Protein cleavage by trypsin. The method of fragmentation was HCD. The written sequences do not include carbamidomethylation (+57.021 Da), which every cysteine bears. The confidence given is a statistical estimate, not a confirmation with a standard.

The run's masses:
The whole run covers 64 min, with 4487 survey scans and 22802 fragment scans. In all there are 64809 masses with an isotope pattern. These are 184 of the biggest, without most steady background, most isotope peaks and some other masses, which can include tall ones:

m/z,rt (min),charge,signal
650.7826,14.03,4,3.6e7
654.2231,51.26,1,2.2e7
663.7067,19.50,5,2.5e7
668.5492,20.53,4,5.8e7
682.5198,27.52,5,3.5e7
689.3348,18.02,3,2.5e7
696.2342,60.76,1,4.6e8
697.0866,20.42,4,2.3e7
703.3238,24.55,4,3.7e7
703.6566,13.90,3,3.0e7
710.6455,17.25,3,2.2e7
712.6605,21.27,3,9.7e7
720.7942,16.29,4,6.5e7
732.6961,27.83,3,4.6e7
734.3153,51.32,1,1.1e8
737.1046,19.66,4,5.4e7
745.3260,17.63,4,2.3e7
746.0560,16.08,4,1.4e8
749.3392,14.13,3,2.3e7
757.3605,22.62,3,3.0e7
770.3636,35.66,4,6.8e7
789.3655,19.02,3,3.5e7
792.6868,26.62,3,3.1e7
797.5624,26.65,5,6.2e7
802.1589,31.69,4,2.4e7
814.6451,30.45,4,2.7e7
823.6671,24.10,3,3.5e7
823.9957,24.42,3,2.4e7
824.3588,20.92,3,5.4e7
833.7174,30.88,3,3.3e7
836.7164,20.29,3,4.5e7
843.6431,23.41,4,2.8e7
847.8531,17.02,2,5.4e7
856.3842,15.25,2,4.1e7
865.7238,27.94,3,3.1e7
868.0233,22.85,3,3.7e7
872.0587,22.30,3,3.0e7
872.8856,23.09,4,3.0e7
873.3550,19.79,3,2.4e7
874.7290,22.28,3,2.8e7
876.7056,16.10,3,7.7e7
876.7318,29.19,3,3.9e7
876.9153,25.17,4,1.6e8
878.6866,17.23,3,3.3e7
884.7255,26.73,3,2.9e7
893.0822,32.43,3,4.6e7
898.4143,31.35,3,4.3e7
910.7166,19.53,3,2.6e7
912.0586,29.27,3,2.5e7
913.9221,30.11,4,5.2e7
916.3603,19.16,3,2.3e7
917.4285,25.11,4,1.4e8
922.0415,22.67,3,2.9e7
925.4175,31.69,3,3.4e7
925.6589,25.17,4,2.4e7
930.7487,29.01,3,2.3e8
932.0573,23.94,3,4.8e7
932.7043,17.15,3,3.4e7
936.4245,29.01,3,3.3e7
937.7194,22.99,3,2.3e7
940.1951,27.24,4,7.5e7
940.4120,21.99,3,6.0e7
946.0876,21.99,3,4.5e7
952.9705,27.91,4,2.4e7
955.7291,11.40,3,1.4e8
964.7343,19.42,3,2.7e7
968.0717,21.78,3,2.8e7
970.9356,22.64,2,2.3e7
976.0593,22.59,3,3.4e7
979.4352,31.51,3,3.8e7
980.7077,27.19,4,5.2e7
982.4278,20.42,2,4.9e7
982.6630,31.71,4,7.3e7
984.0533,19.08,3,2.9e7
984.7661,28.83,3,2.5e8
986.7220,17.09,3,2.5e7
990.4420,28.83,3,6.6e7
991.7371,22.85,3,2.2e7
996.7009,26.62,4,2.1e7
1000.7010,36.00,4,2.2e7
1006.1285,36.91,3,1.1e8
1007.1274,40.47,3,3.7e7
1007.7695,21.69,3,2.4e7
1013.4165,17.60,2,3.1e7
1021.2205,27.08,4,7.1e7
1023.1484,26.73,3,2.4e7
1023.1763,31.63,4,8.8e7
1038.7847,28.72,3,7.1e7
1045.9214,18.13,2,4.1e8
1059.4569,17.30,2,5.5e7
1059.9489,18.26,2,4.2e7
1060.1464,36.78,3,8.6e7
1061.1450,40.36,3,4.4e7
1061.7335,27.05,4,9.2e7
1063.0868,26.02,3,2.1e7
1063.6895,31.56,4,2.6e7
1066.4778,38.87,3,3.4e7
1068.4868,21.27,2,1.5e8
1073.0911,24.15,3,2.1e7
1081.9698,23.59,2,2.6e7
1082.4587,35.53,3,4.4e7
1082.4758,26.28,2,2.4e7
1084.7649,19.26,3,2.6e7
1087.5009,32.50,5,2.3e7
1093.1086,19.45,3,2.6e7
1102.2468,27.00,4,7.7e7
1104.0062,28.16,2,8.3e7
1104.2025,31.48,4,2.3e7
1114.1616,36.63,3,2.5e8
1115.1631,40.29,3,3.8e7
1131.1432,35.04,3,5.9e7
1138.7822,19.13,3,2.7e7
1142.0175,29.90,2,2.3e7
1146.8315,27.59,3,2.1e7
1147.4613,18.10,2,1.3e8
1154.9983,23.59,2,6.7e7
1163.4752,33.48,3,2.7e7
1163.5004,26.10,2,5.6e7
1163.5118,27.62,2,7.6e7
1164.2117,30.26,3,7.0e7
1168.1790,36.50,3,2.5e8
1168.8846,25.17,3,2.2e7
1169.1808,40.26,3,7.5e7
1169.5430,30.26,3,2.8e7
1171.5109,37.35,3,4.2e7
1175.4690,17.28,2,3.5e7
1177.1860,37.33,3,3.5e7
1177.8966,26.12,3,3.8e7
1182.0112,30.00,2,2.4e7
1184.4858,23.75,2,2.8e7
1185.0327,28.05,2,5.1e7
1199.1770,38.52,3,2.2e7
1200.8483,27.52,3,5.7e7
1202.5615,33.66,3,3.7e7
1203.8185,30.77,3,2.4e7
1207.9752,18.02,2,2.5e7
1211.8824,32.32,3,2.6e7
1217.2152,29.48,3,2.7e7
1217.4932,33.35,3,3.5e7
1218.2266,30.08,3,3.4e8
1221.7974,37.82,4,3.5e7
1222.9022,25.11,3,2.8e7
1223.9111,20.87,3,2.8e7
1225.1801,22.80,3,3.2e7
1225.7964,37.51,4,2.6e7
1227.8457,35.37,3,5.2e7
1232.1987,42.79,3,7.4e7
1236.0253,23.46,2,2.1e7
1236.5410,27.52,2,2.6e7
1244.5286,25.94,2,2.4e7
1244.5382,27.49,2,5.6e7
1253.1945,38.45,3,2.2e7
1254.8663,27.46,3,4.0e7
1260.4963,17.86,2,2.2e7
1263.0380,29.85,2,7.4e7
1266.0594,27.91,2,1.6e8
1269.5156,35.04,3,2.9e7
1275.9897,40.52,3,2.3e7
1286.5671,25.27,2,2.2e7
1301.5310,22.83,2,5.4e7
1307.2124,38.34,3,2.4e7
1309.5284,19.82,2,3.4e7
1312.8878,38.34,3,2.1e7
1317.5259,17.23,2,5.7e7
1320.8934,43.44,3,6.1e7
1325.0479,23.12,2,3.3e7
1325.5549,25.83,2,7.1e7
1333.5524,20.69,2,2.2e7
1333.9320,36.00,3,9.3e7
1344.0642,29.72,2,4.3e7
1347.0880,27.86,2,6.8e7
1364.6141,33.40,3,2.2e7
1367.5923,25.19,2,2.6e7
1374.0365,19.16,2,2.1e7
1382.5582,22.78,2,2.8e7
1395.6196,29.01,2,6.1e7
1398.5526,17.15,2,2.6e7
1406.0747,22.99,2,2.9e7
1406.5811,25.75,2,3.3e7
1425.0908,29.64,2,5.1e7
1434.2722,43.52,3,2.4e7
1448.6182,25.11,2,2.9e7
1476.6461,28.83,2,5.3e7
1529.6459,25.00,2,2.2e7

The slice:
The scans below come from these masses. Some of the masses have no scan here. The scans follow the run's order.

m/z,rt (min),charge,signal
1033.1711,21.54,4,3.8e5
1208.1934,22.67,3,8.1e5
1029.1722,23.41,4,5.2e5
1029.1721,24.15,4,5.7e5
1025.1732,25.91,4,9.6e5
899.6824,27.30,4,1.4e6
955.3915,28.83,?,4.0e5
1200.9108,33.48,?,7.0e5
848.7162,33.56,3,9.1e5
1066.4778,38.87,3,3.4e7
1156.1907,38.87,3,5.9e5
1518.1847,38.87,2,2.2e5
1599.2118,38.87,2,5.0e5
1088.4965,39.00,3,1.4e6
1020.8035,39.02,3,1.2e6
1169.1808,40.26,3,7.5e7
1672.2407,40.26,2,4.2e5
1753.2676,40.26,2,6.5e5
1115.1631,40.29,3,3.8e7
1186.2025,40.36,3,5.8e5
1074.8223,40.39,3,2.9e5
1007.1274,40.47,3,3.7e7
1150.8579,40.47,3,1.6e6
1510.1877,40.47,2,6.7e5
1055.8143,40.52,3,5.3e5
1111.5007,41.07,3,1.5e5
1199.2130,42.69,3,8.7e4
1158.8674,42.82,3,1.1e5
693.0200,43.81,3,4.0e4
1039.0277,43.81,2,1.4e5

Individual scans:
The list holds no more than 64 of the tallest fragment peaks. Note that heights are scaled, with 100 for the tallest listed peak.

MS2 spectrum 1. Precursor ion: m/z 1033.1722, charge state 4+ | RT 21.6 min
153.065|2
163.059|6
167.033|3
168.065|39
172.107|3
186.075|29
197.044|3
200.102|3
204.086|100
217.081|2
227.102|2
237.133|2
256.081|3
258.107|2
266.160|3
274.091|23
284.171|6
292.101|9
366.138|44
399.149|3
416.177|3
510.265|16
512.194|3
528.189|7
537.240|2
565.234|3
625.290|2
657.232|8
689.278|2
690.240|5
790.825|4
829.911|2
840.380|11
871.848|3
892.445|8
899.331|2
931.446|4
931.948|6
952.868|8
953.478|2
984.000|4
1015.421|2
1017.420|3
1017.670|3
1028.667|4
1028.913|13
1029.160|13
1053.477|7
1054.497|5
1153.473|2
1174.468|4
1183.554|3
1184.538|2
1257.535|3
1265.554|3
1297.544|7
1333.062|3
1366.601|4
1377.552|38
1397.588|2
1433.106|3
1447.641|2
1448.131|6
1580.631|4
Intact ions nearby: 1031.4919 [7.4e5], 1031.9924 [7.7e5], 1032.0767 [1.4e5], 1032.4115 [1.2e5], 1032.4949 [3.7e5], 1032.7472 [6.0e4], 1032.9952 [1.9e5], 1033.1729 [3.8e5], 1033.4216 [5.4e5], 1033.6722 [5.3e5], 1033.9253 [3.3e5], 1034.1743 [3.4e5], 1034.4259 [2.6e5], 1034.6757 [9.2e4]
Candidate peptides: {"QASEQENEDSM[+15.9949]AEAPESNHPEDQETM[+15.9949]ETISQDPEHK": "probable, 90%"}
Fragment ions:
y2 +HK: 284.171
y4 +PE: 510.265
y5 +D: 625.290
y7 +SQ: 840.380
y10 +ETI: 1183.554
y17(2+): 1015.421
y22(2+): 1297.544
y23(2+) +A: 1333.062
y24(2+) +E: 1397.588
y25(2+) +A: 1433.106
b2 +QA: 200.102
b4 +SE: 416.177
y2-H2O: 266.160
y22-CH4SO(2+): 1265.554
b4-NH3: 399.149
b8-NH3: 899.331
a2: 172.107
prec-H2O(4+): 1028.667
prec-NH3(4+): 1028.913
prec-NH3(4+) 13C: 1029.160

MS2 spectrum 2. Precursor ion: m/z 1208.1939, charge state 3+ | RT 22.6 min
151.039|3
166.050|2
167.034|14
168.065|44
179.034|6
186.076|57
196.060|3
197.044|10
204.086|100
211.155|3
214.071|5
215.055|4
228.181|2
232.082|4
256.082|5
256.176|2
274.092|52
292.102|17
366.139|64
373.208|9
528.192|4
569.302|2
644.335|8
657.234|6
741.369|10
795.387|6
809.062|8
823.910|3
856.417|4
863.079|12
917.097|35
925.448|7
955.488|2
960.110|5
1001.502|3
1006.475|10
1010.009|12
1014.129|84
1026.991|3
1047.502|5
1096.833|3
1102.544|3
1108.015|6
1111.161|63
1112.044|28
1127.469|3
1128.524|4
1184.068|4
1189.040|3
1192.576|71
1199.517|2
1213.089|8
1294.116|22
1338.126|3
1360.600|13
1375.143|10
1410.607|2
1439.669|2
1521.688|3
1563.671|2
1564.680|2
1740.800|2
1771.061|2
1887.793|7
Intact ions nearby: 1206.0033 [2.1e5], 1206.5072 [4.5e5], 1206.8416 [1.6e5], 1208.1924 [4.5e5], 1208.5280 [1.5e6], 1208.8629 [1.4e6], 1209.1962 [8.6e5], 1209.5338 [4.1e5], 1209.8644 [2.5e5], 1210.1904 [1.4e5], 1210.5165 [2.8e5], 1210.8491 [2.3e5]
Candidate peptides: unassigned

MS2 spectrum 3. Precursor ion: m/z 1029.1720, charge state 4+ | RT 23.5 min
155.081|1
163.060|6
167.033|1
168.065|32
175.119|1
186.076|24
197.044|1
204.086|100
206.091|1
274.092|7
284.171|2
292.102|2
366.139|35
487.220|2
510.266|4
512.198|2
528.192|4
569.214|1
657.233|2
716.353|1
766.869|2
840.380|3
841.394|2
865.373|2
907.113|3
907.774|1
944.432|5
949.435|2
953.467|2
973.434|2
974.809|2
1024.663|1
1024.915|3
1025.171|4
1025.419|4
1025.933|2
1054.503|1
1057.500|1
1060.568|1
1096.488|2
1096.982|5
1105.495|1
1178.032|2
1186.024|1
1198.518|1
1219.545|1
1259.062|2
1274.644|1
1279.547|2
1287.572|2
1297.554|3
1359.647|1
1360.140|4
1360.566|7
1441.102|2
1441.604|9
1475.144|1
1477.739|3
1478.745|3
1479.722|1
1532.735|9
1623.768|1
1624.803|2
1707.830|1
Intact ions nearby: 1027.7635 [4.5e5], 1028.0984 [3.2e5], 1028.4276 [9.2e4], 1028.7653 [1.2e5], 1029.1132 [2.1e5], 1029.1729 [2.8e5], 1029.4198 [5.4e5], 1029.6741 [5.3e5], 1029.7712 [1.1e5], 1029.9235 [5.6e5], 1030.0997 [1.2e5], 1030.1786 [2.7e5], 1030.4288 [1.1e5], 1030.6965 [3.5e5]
Compared with scan 1, the neutral mass is about 16.00 Da lighter. The peaks in common include that scan's y2, y4, y7 and y22(2+).
Candidate peptides: {"QASEQENEDSMAEAPESNHPEDQETM[+15.9949]ETISQDPEHK": "possible, 50%", "QASEQENEDSM[+15.9949]AEAPESNHPEDQETMETISQDPEHK": "unlikely, 5%"}
Positional isomers that this scan does not fully resolve.
Fragment ions, taking the likeliest candidate:
y2 +HK: 284.171
y4 +PE: 510.266
y7 +SQD: 840.380
y8 +I: 953.467
y9 +T: 1054.503
y22(2+): 1297.554
y22(3+): 865.373
prec-H2O(4+): 1024.663
prec-NH3(4+): 1024.915
prec-NH3(4+) 13C: 1025.171
prec-NH3(4+) 13C2: 1025.419

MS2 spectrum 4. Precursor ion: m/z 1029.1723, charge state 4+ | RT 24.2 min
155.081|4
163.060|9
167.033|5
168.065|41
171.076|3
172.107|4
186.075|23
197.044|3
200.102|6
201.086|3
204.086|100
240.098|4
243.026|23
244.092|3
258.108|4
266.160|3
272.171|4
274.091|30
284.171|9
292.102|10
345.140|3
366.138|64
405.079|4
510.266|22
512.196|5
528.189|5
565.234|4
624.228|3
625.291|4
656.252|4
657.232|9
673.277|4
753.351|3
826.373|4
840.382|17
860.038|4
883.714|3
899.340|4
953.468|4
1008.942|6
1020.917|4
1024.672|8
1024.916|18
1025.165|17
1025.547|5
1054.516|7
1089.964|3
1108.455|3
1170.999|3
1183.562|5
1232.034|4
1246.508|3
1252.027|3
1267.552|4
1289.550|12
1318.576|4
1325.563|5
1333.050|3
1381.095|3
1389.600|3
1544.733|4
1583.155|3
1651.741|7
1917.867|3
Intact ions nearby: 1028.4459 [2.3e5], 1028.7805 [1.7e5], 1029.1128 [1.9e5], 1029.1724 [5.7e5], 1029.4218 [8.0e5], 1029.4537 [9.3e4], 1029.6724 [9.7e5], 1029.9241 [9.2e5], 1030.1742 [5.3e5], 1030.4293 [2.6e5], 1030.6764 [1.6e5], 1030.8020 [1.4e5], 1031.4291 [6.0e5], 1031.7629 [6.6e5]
Compared with scan 1, the neutral mass is about 16.00 Da lighter. The peaks in common include scan 1's b2, y2, y4, y5, y7 and y10. Moved by the same mass, divided by the ion's charge: that scan's y22(2+) to 1289.550, y24(2+) to 1389.600.
Candidate peptides: {"QASEQENEDSM[+15.9949]AEAPESNHPEDQETMETISQDPEHK": "probable, 85%"}
Fragment ions:
y2 +HK: 284.171
y4 +PE: 510.266
y5 +D: 625.291
y6 +Q: 753.351
y7 +S: 840.382
y8 +I: 953.468
y9 +T: 1054.516
y10 +E: 1183.562
y22(2+): 1289.550
y22(3+): 860.038
y23(3+) +A: 883.714
y24(2+) +E: 1389.600
b2 +QA: 200.102
b6: 673.277
y2-H2O: 266.160
b6-NH3: 656.252
b8-NH3: 899.340
a2: 172.107
prec-H2O(4+): 1024.672
prec-NH3(4+): 1024.916
SEQ internal: 345.140
PESNH internal: 565.234
prec-NH3(4+) 13C: 1025.165

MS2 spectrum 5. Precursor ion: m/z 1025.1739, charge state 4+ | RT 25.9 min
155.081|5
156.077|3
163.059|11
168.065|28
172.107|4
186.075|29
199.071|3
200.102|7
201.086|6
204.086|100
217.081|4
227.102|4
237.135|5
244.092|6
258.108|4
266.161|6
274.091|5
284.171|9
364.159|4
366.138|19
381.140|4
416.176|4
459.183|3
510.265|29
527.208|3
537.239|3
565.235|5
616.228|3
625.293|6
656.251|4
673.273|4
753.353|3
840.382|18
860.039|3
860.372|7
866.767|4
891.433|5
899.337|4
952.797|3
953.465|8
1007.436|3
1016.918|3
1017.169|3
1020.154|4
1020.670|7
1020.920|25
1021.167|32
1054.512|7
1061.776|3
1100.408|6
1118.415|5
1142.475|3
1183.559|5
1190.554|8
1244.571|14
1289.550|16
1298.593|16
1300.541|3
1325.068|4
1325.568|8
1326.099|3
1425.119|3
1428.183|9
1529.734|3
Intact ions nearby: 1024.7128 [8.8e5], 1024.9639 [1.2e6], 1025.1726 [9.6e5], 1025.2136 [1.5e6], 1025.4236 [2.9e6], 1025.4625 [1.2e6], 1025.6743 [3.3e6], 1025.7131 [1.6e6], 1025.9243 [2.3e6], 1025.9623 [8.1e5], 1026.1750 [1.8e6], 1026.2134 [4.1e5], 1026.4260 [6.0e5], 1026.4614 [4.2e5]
Compared with scan 4, this peptide measures about 15.99 Da lighter. Recurring here: scan 4's y5, y6, y7, y8, y9, y10, y22(2+) and y22(3+).
Candidate peptides: {"QASEQENEDSMAEAPESNHPEDQETMETISQDPEHK": "probable, 90%"}
Fragment ions:
y2 +HK: 284.171
y4 +PE: 510.265
y5 +D: 625.293
y6 +Q: 753.353
y7 +S: 840.382
y8 +I: 953.465
y9 +T: 1054.512
y10 +E: 1183.559
y17(2+): 1007.436
y22(2+): 1289.550
y22(3+): 860.039
y23(2+) +A: 1325.068
y25(2+) +AE: 1425.119
y30(3+): 1142.475
b2 +QA: 200.102
b4 +SE: 416.176
b6 +QE: 673.273
b10: 1118.415
y2-H2O: 266.161
b5-NH3: 527.208
b6-NH3: 656.251
b8-NH3: 899.337
b10-H2O: 1100.408
a2: 172.107
prec-H2O(4+): 1020.670
prec-NH3(4+): 1020.920
HPE internal: 364.159
PESNH internal: 565.235
y22(3+) 13C: 860.372
prec-NH3(4+) 13C: 1021.167
y23(2+) 13C: 1325.568

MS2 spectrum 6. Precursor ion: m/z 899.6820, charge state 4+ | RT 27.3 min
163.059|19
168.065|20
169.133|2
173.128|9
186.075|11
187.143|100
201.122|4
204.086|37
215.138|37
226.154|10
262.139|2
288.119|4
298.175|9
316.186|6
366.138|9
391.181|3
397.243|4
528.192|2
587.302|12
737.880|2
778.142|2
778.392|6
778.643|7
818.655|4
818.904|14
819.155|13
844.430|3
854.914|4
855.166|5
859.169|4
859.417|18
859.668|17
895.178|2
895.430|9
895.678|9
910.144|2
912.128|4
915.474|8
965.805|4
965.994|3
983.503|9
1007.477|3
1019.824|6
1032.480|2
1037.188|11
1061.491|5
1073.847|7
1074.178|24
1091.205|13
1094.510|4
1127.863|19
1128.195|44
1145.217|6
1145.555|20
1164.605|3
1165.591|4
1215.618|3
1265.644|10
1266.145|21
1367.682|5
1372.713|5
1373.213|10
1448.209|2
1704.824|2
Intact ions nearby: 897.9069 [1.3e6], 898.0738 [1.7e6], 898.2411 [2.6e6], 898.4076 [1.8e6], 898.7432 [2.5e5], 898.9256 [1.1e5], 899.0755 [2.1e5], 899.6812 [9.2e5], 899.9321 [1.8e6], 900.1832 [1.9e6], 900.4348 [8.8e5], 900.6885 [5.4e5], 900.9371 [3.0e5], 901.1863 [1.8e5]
Candidate peptides: {"TITVSAELPKPSISSN[+1054.3700]NSKPVEDK": "probable, 90%"}
Fragment ions:
y2 +DK: 262.139
y3 +E: 391.181
y5 +PV: 587.302
b2 +TI: 215.138
b3 +T: 316.186
b3-H2O: 298.175
b4-H2O: 397.243
a2: 187.143
oxonium HexNAc-2H2O: 168.065
oxonium HexNAc-H2O: 186.075
oxonium HexNAc: 204.086
oxonium HexHexNAc: 366.138
oxonium Hex2HexNAc: 528.192
Y3(4+): 778.142
Y4(4+): 818.655
Y5(4+): 859.169
Y1(3+): 915.474
Y3(3+): 1037.188
Y4(3+): 1091.205
Y5(3+): 1145.217
Y1(2+): 1372.713
TV-CO internal: 173.128
TV internal: 201.122
PK internal: 226.154
SAE internal: 288.119
Y3(4+) 13C: 778.392
Y3(4+) 13C2: 778.643
Y4(4+) 13C: 818.904
Y4(4+) 13C2: 819.155
Y5(3+) 13C: 1145.555
Y1(2+) 13C: 1373.213

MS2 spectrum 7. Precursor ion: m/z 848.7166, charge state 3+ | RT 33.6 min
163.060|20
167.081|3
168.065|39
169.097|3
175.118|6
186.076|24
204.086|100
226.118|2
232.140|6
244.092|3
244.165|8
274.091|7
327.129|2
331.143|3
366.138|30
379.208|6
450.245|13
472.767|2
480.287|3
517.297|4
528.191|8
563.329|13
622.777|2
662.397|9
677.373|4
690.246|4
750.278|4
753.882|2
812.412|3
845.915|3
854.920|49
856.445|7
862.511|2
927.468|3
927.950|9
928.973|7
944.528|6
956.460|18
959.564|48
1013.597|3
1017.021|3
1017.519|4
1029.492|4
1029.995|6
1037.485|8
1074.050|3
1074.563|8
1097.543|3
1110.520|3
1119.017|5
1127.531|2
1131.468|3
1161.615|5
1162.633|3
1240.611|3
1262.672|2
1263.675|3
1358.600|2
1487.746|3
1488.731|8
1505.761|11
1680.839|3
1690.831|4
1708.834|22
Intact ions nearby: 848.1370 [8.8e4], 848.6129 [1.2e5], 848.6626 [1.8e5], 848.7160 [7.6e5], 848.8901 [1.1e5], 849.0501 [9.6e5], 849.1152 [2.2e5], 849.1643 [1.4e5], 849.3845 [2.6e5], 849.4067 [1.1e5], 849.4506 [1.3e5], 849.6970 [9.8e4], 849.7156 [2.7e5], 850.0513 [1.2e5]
Candidate peptides: {"ENTSDPSLVIAFGR, glycosylated (about 1038 Da of glycan, composition uncertain)": "probable, 90%"}
Fragment ions:
y1 +R: 175.118
y2 +G: 232.140
y3 +F: 379.208
y4 +A: 450.245
y5 +I: 563.329
y6 +V: 662.397
y8 +SL: 862.511
y9 +P: 959.564
y9(2+): 480.287
y11 +SD: 1161.615
y12 +T: 1262.672
b2 +EN: 244.092
b3-H2O: 327.129
b11-NH3: 1110.520
oxonium HexNAc-2H2O: 168.065
oxonium HexNAc-H2O: 186.076
oxonium HexNAc: 204.086
oxonium HexHexNAc: 366.138
oxonium Hex2HexNAc: 528.191
Y1(2+): 854.920
Y1+Fuc(2+): 927.950
Y2(2+): 956.460
Y2+Fuc(2+): 1029.492
Y3(2+): 1037.485
Y0: 1505.761
Y1: 1708.834
Y2+Fuc(2+) 13C: 1029.995
y12 13C: 1263.675

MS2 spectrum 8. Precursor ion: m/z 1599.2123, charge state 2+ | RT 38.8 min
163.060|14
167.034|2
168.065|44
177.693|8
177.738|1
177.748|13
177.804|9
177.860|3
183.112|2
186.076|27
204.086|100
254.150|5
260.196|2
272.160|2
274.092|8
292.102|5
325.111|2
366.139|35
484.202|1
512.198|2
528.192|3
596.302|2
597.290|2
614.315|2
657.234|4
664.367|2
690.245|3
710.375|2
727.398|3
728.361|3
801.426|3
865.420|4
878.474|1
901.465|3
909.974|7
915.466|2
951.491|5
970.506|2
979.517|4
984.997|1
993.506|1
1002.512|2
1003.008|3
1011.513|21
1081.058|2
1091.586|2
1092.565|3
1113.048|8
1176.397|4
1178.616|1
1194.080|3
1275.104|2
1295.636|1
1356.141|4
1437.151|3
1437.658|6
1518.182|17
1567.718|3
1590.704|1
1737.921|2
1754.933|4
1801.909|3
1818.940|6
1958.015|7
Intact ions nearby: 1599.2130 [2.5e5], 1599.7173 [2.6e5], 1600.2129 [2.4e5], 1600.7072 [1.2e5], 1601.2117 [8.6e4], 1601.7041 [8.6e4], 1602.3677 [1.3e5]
Candidate peptides: {"LSALDNLLNHSSM[+15.9949]FLK, glycosylated (about 1378 Da of glycan, composition uncertain)": "probable, 90%"}
Fragment ions:
y2 +LK: 260.196
y6: 728.361
y7 +H: 865.420
b3 +LSA: 272.160
b6 +LDN: 614.315
b7 +L: 727.398
b10 +LNH: 1091.586
b11 +S: 1178.616
y6-CH4SO: 664.367
y7-CH4SO: 801.426
y8-CH4SO: 915.466
b2-H2O: 183.112
b3-H2O: 254.150
b6-H2O: 596.302
b6-NH3: 597.290
b7-NH3: 710.375
oxonium HexNAc-2H2O: 168.065
oxonium HexNAc-H2O: 186.076
oxonium HexNAc: 204.086
oxonium HexHexNAc: 366.139
oxonium Hex2HexNAc: 528.192
Y0(2+): 909.974
Y1(2+): 1011.513
Y2(2+): 1113.048
Y3(2+): 1194.080
Y4(2+): 1275.104
Y5(2+): 1356.141
Y0: 1818.940

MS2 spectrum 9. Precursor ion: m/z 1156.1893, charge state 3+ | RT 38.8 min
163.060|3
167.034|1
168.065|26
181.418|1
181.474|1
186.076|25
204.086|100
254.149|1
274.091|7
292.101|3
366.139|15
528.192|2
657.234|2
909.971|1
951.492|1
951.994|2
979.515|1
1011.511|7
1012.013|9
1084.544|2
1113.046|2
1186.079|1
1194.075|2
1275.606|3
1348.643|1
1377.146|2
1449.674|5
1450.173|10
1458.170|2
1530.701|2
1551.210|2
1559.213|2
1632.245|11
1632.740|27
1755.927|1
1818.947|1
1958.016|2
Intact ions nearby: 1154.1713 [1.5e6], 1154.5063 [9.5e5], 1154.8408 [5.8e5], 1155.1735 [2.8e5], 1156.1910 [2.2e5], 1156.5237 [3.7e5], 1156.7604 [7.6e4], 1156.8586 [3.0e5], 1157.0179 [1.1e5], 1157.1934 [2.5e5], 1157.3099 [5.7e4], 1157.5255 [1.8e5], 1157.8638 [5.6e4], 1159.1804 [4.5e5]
Candidate peptides: unassigned

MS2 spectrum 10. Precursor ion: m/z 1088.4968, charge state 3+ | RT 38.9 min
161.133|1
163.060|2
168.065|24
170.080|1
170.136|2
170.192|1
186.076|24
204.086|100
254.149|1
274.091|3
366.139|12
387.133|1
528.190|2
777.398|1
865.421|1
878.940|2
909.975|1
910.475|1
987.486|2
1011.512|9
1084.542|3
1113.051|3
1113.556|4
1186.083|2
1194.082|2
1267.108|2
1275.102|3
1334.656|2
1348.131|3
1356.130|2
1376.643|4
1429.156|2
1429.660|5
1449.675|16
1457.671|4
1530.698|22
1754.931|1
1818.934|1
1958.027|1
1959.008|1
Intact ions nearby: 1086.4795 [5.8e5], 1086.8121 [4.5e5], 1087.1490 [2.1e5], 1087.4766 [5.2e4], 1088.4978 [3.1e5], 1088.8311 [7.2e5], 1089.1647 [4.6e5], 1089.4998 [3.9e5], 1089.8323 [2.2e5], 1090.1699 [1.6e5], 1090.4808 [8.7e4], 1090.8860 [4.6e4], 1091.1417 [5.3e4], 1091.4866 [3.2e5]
Candidate peptides: none found

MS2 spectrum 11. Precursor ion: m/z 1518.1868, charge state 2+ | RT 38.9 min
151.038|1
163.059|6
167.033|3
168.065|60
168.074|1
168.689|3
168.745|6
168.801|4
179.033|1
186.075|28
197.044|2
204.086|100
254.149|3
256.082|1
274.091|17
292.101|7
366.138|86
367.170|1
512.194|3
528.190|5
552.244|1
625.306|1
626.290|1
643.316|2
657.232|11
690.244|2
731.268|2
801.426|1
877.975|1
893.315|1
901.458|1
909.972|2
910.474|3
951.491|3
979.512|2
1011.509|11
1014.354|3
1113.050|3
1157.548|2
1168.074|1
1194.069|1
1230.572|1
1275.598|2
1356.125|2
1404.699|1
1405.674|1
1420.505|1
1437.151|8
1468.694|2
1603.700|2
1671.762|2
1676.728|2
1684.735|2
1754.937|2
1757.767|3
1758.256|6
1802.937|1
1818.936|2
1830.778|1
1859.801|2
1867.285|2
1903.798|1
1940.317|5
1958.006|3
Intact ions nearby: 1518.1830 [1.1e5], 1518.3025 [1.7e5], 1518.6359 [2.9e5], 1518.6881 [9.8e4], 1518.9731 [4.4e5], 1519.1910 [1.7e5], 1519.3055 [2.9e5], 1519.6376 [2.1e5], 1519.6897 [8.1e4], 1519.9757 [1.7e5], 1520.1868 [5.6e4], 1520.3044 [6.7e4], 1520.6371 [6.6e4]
Candidate peptides: no confident match

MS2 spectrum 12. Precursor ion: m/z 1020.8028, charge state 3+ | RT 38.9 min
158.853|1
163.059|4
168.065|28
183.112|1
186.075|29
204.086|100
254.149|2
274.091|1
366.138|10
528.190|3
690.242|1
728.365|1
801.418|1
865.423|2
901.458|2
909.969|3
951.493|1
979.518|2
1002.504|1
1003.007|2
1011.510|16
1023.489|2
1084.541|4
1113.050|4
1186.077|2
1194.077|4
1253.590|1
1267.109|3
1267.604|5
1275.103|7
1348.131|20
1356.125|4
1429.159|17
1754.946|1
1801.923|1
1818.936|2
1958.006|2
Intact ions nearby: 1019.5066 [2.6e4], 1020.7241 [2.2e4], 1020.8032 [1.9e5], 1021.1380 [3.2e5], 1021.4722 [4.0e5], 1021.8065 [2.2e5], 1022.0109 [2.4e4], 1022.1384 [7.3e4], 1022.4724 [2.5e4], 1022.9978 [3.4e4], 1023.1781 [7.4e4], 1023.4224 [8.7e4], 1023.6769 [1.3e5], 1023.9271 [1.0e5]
Candidate peptides: not identified

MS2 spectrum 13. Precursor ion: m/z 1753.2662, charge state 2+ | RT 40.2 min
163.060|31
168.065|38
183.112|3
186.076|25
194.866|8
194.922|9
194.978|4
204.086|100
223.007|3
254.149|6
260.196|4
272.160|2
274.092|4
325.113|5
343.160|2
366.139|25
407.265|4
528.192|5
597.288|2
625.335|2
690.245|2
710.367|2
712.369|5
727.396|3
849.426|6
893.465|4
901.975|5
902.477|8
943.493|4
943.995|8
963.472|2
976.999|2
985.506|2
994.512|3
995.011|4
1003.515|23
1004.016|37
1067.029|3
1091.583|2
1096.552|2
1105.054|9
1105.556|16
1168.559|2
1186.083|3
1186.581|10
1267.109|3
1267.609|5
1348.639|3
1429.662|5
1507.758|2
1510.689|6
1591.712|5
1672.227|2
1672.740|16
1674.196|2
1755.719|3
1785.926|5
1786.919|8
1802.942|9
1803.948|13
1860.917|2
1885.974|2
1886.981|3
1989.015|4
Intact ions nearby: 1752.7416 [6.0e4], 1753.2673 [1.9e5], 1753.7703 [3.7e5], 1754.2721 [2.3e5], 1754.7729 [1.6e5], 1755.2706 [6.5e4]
Candidate peptides: {"LSALDNLLN[+1702.5813]HSSMFLK": "probable, 90%"}
Fragment ions:
y2 +LK: 260.196
y3 +F: 407.265
y5 +SM: 625.335
y6 +S: 712.369
y7 +H: 849.426
y8 +N: 963.472
b3 +LSA: 272.160
b7: 727.396
b10 +LNH: 1091.583
b2-H2O: 183.112
b3-H2O: 254.149
b6-NH3: 597.288
b7-NH3: 710.367
oxonium HexNAc-2H2O: 168.065
oxonium HexNAc-H2O: 186.076
oxonium HexNAc: 204.086
oxonium HexHexNAc: 366.139
oxonium Hex2HexNAc: 528.192
Y0(2+): 901.975
Y1(2+): 1003.515
Y2(2+): 1105.054
Y3(2+): 1186.083
Y4(2+): 1267.109
Y0: 1802.942
LDN internal: 343.160
Y0(2+) 13C: 902.477
Y1(2+) 13C: 1004.016
Y2(2+) 13C: 1105.556
Y4(2+) 13C: 1267.609
Y0 13C: 1803.948

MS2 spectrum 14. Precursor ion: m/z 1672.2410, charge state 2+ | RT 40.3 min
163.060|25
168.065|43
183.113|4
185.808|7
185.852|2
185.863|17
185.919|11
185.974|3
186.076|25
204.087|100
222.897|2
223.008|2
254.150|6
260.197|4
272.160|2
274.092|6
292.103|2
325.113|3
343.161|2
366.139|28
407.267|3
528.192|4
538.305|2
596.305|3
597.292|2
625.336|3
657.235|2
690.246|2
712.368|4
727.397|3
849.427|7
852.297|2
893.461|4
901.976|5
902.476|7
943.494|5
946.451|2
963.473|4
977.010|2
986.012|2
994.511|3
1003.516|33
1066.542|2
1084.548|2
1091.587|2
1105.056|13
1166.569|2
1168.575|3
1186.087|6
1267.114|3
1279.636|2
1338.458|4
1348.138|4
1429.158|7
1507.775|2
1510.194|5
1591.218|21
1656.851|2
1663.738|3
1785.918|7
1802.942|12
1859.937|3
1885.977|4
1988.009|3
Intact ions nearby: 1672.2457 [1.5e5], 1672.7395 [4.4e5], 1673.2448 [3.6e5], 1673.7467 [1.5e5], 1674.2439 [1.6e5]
Candidate peptides: {"LSALDNLLN[+1540.5285]HSSMFLK": "probable, 90%"}
Fragment ions:
y2 +LK: 260.197
y3 +F: 407.267
y4 +M: 538.305
y5 +S: 625.336
y6 +S: 712.368
y7 +H: 849.427
y8 +N: 963.473
b3 +LSA: 272.160
b7: 727.397
b10 +LNH: 1091.587
b15: 1656.851
y8-NH3: 946.451
b2-H2O: 183.113
b3-H2O: 254.150
b6-H2O: 596.305
b6-NH3: 597.292
oxonium HexNAc-2H2O: 168.065
oxonium HexNAc-H2O: 186.076
oxonium HexNAc: 204.087
oxonium HexHexNAc: 366.139
oxonium Hex2HexNAc: 528.192
Y0(2+): 901.976
Y1(2+): 1003.516
Y2(2+): 1105.056
Y3(2+): 1186.087
Y4(2+): 1267.114
Y5(2+): 1348.138
Y0: 1802.942
LDN internal: 343.161
Y0(2+) 13C: 902.476

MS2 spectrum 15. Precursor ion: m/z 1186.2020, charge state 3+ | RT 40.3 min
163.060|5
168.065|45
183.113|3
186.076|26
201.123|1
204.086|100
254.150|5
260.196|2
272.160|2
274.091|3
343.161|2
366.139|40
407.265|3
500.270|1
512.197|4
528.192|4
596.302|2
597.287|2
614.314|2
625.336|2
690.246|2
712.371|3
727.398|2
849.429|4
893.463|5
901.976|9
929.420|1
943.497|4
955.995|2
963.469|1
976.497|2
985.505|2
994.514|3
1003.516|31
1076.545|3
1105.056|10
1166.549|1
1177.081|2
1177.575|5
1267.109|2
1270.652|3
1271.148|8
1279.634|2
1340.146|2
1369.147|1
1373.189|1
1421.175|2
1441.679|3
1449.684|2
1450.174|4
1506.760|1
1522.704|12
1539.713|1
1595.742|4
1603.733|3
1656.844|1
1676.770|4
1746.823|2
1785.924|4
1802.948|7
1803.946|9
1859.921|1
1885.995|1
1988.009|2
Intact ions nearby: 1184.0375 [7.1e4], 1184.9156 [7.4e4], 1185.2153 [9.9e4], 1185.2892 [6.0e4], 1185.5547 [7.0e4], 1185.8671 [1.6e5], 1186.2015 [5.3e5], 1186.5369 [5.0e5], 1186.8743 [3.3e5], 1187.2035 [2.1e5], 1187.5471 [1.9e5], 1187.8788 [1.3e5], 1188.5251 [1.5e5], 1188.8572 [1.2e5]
Candidate peptides: {"LSALDNLLNHSSMFLK plus an N-glycan near 1753 Da; its composition is open, taking the precursor as the M+1 isotope peak": "probable, 90%"}
Fragment ions:
y2 +LK: 260.196
y3 +F: 407.265
y5 +SM: 625.336
y6 +S: 712.371
y7 +H: 849.429
y8 +N: 963.469
y9 +L: 1076.545
b2 +LS: 201.123
b3 +A: 272.160
b5 +LD: 500.270
b6 +N: 614.314
b7 +L: 727.398
b15: 1656.844
b2-H2O: 183.113
b3-H2O: 254.150
b6-H2O: 596.302
b6-NH3: 597.287
oxonium HexNAc-2H2O: 168.065
oxonium HexNAc-H2O: 186.076
oxonium HexNAc: 204.086
oxonium HexHexNAc: 366.139
oxonium HexHexNAcFuc: 512.197
oxonium Hex2HexNAc: 528.192
Y0(2+): 901.976
Y1(2+): 1003.516
Y2(2+): 1105.056
Y4(2+): 1267.109
Y0: 1802.948
LDN internal: 343.161
Y0 13C: 1803.946

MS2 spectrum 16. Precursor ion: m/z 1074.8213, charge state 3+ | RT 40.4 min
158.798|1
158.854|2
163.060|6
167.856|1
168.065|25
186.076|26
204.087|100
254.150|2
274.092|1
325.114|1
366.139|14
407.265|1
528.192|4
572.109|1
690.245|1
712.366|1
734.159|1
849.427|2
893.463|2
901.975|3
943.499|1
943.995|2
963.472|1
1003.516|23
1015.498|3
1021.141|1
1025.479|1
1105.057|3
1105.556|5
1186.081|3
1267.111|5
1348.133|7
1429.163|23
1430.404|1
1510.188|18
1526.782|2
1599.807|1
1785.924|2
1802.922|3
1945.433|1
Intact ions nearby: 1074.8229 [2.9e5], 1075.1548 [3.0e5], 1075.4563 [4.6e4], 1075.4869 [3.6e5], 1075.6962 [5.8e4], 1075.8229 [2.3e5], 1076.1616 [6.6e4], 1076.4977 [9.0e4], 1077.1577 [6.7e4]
Candidate peptides: {"LSALDNLLN[+1419.5022]HSSMFLK": "probable, 90%"}
Fragment ions:
y3 +FLK: 407.265
y6 +SSM: 712.366
y7 +H: 849.427
y8 +N: 963.472
b3-H2O: 254.150
oxonium HexNAc-2H2O: 168.065
oxonium HexNAc-H2O: 186.076
oxonium HexNAc: 204.087
oxonium HexHexNAc: 366.139
oxonium Hex2HexNAc: 528.192
Y0(2+): 901.975
Y1(2+): 1003.516
Y2(2+): 1105.057
Y3(2+): 1186.081
Y4(2+): 1267.111
Y5(2+): 1348.133
Y0: 1802.922
Y2(2+) 13C: 1105.556

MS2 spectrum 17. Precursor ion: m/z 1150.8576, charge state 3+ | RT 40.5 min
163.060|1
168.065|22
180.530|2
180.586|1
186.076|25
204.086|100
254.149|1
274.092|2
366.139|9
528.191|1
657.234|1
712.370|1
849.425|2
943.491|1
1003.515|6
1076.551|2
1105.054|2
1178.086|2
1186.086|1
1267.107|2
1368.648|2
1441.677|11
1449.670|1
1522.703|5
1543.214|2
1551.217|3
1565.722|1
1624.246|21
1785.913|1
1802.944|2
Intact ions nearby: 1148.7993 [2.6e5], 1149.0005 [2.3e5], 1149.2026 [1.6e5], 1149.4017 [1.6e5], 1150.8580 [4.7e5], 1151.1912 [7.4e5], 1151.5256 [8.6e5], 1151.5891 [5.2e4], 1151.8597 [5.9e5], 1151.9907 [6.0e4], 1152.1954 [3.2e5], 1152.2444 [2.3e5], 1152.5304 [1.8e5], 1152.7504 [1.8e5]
Candidate peptides: {"LSALDNLLN[+1647.6132]HSSMFLK": "probable, 90%"}
Fragment ions:
y6: 712.370
y7 +H: 849.425
y9 +LN: 1076.551
b3-H2O: 254.149
oxonium HexNAc-2H2O: 168.065
oxonium HexNAc-H2O: 186.076
oxonium HexNAc: 204.086
oxonium HexHexNAc: 366.139
oxonium Hex2HexNAc: 528.191
Y1(2+): 1003.515
Y2(2+): 1105.054
Y2+Fuc(2+): 1178.086
Y3(2+): 1186.086
Y4(2+): 1267.107
Y0: 1802.944

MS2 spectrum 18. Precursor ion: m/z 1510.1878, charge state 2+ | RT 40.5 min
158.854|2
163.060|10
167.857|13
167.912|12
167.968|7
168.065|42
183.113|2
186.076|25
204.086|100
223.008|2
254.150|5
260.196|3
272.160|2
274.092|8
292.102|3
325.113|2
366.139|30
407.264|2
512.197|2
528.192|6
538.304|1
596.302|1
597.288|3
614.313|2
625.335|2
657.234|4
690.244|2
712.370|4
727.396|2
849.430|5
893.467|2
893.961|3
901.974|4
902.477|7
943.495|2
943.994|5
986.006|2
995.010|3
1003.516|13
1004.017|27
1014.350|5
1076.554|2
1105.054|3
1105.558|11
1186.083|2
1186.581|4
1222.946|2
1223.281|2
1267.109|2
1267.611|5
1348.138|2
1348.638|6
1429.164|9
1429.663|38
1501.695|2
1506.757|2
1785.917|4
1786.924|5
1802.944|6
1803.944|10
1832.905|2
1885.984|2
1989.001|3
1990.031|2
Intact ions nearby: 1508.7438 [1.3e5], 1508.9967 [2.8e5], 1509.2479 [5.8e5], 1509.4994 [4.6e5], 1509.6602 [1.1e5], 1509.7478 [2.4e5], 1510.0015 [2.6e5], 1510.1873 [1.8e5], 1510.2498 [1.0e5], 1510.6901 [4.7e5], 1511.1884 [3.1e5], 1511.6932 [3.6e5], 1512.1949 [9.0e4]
Candidate peptides: {"LSALDNLLNHSSMFLK plus an N-glycan near 1216 Da; its composition is open": "probable, 90%"}
Fragment ions:
y2 +LK: 260.196
y3 +F: 407.264
y4 +M: 538.304
y5 +S: 625.335
y6 +S: 712.370
y7 +H: 849.430
y9 +LN: 1076.554
b3 +LSA: 272.160
b6 +LDN: 614.313
b7 +L: 727.396
b2-H2O: 183.113
b3-H2O: 254.150
b6-H2O: 596.302
b6-NH3: 597.288
oxonium HexNAc-2H2O: 168.065
oxonium HexNAc-H2O: 186.076
oxonium HexNAc: 204.086
oxonium HexHexNAc: 366.139
oxonium Hex2HexNAc: 528.192
Y0(2+): 901.974
Y1(2+): 1003.516
Y2(2+): 1105.054
Y3(2+): 1186.083
Y4(2+): 1267.109
Y5(2+): 1348.138
Y0: 1802.944
Y0(2+) 13C: 902.477
Y1(2+) 13C: 1004.017
Y3(2+) 13C: 1186.581
Y4(2+) 13C: 1267.611
Y0 13C: 1803.944

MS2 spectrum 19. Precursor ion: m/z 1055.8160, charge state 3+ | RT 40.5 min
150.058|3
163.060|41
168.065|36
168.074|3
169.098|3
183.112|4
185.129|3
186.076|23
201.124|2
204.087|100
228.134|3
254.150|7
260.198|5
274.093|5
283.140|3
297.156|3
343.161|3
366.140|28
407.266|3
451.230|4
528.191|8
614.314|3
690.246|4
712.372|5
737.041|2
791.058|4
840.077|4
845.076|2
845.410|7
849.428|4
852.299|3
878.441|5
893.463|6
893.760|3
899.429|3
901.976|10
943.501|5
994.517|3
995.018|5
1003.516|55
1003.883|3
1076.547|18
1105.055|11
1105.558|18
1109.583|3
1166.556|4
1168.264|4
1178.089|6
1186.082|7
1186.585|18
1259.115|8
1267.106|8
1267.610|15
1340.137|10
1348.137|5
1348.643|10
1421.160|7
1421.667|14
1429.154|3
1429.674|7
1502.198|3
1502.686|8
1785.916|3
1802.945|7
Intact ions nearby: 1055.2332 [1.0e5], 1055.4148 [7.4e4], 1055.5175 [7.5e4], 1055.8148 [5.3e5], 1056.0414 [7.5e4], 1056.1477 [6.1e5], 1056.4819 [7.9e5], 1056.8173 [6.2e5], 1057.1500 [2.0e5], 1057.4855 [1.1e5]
Candidate peptides: {"LSALDNLLNHSSMFLK plus an N-glycan near 1362 Da; its composition is open": "probable, 90%"}
Fragment ions:
y2 +LK: 260.198
y3 +F: 407.266
y6 +SSM: 712.372
y7 +H: 849.428
y9 +LN: 1076.547
b2 +LS: 201.124
b6: 614.314
b2-H2O: 183.112
b3-H2O: 254.150
oxonium HexNAc-2H2O: 168.065
oxonium HexNAc-H2O: 186.076
oxonium HexNAc: 204.087
oxonium HexHexNAc: 366.140
oxonium Hex2HexNAc: 528.191
Y2(3+): 737.041
Y3(3+): 791.058
Y4(3+): 845.076
Y0(2+): 901.976
Y1(2+): 1003.516
Y2(2+): 1105.055
Y2+Fuc(2+): 1178.089
Y3(2+): 1186.082
Y4(2+): 1267.106
Y5(2+): 1348.137
Y0: 1802.945
AL internal: 185.129
NL internal: 228.134
LDN internal: 343.161
Y4(3+) 13C: 845.410
Y2(2+) 13C: 1105.558
Y3(2+) 13C: 1186.585
Y4(2+) 13C: 1267.610
Y5(2+) 13C: 1348.643

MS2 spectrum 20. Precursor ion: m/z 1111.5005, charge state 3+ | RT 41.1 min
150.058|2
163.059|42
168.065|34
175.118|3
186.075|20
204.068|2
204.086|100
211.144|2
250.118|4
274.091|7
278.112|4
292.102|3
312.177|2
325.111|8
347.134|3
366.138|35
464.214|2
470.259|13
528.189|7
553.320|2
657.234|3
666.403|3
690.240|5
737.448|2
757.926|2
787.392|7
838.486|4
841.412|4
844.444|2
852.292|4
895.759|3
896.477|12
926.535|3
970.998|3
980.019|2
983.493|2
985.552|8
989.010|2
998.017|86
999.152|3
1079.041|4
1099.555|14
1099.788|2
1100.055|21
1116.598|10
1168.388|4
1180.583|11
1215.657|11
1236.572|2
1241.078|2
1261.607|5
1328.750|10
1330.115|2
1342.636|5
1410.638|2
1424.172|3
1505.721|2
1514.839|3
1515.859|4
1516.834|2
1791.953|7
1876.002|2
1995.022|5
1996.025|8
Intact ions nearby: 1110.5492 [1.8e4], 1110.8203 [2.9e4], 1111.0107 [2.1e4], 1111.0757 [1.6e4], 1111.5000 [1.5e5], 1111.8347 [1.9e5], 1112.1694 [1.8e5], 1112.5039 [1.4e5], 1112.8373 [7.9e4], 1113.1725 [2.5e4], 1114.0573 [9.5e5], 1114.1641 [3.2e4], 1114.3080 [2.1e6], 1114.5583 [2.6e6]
Candidate peptides: {"NYSVIVMFTALQLHR, glycosylated (about 1541 Da of glycan, composition uncertain)": "probable, 90%"}
Fragment ions:
y1 +R: 175.118
y2 +H: 312.177
y4 +QL: 553.320
y5 +L: 666.403
y6 +A: 737.448
y7 +T: 838.486
y8 +F: 985.552
y9 +M: 1116.598
y10 +V: 1215.657
y11 +I: 1328.750
y13 +SV: 1514.839
y13(2+): 757.926
b2 +NY: 278.112
b4 +SV: 464.214
y9-NH3: 1099.555
b3-H2O: 347.134
a2: 250.118
oxonium HexNAc-2H2O: 168.065
oxonium HexNAc-H2O: 186.075
oxonium HexNAc: 204.086
oxonium HexHexNAc: 366.138
oxonium Hex2HexNAc: 528.189
Y3(3+): 787.392
Y4(3+): 841.412
Y0(2+): 896.477
Y1(2+): 998.017
Y3(2+): 1180.583
Y4(2+): 1261.607
Y5(2+): 1342.636
Y0: 1791.953
Y1: 1995.022
Y1 13C: 1996.025

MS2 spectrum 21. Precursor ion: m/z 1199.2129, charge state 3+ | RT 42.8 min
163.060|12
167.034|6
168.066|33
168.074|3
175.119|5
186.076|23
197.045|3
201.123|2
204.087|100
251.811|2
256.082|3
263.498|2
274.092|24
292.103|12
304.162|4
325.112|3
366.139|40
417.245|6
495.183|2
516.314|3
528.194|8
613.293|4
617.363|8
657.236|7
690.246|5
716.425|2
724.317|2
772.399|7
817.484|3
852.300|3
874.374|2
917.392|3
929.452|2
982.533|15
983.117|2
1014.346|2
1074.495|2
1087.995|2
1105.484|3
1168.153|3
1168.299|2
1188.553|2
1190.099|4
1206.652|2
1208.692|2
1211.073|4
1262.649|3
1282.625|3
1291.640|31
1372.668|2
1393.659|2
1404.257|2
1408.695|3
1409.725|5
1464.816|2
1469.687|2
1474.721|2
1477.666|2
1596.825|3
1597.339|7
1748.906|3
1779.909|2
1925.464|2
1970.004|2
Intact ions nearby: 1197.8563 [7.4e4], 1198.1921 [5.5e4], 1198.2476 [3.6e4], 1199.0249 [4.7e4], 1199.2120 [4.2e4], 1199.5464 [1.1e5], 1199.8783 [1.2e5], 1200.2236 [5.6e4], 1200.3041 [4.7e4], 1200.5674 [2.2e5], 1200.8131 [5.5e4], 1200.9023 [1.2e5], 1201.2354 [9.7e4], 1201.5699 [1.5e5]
Candidate peptides: {"DLNGNVFQDAVFNQTVTVIER, glycosylated (about 1216 Da of glycan, composition uncertain)": "probable, 90%"}
Fragment ions:
y1 +R: 175.119
y2 +E: 304.162
y3 +I: 417.245
y4 +V: 516.314
y5 +T: 617.363
y6 +V: 716.425
y7 +T: 817.484
y10 +FNQ: 1206.652
b6: 613.293
b10: 1074.495
y15-H2O: 1748.906
a2: 201.123
oxonium HexNAc-2H2O: 168.066
oxonium HexNAc-H2O: 186.076
oxonium HexNAc: 204.087
oxonium HexHexNAc: 366.139
oxonium Hex2HexNAc: 528.194
Y0(2+): 1190.099
Y1(2+): 1291.640

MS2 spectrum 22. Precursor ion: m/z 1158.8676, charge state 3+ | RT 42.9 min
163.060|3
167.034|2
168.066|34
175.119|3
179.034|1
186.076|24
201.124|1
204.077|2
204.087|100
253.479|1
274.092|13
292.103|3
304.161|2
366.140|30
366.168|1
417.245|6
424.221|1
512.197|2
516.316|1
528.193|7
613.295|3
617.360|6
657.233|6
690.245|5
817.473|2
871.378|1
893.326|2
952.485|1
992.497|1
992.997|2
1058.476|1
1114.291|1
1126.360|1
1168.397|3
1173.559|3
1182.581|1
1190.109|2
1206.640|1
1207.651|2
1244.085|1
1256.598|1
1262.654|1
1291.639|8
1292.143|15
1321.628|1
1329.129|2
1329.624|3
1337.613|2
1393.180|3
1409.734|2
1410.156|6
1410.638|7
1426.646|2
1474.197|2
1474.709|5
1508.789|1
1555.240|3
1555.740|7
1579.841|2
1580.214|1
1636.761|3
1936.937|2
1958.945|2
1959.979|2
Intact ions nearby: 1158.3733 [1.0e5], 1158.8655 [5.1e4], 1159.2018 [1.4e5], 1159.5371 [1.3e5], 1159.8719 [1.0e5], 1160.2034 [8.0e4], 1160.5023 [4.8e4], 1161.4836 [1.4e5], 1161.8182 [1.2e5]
Candidate peptides: {"DLNGNVFQDAVFNQTVTVIER carrying about 1095 Da of N-glycan of unsettled composition": "probable, 90%"}
Fragment ions:
y1 +R: 175.119
y2 +E: 304.161
y3 +I: 417.245
y4 +V: 516.316
y5 +T: 617.360
y7 +TV: 817.473
y10 +FNQ: 1206.640
b6: 613.295
b11: 1173.559
a2: 201.124
oxonium HexNAc-2H2O: 168.066
oxonium HexNAc-H2O: 186.076
oxonium HexNAc: 204.087
oxonium HexHexNAc: 366.140
oxonium Hex2HexNAc: 528.193
Y0(2+): 1190.109
Y1(2+): 1291.639
Y2(2+): 1393.180
Y3(2+): 1474.197
Y4(2+): 1555.240
y10 13C: 1207.651
Y1(2+) 13C: 1292.143
Y3(2+) 13C: 1474.709
Y4(2+) 13C: 1555.740

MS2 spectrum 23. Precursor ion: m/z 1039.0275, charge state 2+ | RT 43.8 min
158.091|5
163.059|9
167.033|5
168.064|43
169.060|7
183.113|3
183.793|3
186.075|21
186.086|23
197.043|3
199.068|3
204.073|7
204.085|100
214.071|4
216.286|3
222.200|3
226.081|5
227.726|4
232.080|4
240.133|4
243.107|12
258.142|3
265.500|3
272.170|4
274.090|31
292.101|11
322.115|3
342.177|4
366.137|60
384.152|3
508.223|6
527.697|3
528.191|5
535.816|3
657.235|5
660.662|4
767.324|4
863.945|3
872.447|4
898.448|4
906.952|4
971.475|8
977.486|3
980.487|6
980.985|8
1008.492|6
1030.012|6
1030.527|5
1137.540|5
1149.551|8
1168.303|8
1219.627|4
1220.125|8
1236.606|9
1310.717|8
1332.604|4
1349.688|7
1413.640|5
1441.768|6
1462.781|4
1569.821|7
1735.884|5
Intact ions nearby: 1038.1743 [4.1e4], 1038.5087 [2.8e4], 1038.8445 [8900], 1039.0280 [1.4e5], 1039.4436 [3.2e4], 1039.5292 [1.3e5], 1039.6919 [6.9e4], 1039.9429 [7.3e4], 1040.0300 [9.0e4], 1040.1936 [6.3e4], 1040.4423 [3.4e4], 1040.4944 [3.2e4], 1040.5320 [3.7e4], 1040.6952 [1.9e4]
Candidate peptides: {"NAGVEGSLIVEKIMQSSSEV": "confident, 99%"}
Fragment ions:
y5: 508.223
y7 +MQ: 767.324
y9 +KI: 1008.492
y10 +E: 1137.540
y11 +V: 1236.606
y12 +I: 1349.688
y13 +L: 1462.781
y16 +EGS: 1735.884
b2 +NA: 186.086
b3 +G: 243.107
b4 +V: 342.177
b13: 1310.717
b14 +M: 1441.768
b15 +Q: 1569.821
b17(2+) +SS: 872.447
b19(2+) +SE: 980.487
b2-NH3: 169.060
b3-NH3: 226.081
b17-NH3(2+): 863.945
b18-H2O(2+): 906.952
b19-H2O(2+): 971.475
a2: 158.091
prec-H2O(2+): 1030.012
GSL-H2O internal: 240.133
GSL internal: 258.142
b19(2+) 13C: 980.985

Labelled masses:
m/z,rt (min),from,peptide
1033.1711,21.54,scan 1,QASEQENEDSM[+15.9949]AEAPESNHPEDQETM[+15.9949]ETISQDPEHK
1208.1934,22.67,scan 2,unknown
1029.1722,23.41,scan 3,QASEQENEDSMAEAPESNHPEDQETM[+15.9949]ETISQDPEHK (uncertain)
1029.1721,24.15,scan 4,QASEQENEDSM[+15.9949]AEAPESNHPEDQETMETISQDPEHK
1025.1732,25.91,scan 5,QASEQENEDSMAEAPESNHPEDQETMETISQDPEHK
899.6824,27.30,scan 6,TITVSAELPKPSISSN[+1054.3700]NSKPVEDK
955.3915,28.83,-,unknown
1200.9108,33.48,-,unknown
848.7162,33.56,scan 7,"ENTSDPSLVIAFGR, glycosylated (about 1038 Da of glycan, composition uncertain)"
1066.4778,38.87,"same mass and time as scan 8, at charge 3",LSALDNLLNHSSM[+15.9949]FLK plus an N-glycan near 1378 Da; its composition is open
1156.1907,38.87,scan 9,unknown
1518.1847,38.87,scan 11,unknown
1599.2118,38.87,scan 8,"LSALDNLLNHSSM[+15.9949]FLK with an N-glycan of about 1378 Da, composition not settled"
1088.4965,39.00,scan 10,unknown
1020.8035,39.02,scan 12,unknown
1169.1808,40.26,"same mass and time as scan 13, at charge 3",LSALDNLLN[+1702.5813]HSSMFLK
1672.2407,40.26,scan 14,LSALDNLLN[+1540.5285]HSSMFLK
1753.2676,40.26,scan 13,LSALDNLLN[+1702.5813]HSSMFLK
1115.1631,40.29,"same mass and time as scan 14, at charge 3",LSALDNLLN[+1540.5285]HSSMFLK
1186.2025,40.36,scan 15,"LSALDNLLNHSSMFLK carrying about 1753 Da of N-glycan of unsettled composition, taking the precursor as the M+1 isotope peak"
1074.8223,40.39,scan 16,LSALDNLLN[+1419.5022]HSSMFLK
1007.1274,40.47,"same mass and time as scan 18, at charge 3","LSALDNLLNHSSMFLK, glycosylated (about 1216 Da of glycan, composition uncertain)"
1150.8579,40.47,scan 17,LSALDNLLN[+1647.6132]HSSMFLK
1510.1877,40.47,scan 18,"LSALDNLLNHSSMFLK, glycosylated (about 1216 Da of glycan, composition uncertain)"
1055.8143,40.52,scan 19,LSALDNLLNHSSMFLK plus an N-glycan near 1362 Da; its composition is open
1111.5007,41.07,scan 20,"NYSVIVMFTALQLHR, glycosylated (about 1541 Da of glycan, composition uncertain)"
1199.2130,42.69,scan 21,DLNGNVFQDAVFNQTVTVIER carrying about 1216 Da of N-glycan of unsettled composition
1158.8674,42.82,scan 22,DLNGNVFQDAVFNQTVTVIER carrying about 1095 Da of N-glycan of unsettled composition
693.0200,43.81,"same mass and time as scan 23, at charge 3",NAGVEGSLIVEKIMQSSSEV
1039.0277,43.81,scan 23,NAGVEGSLIVEKIMQSSSEV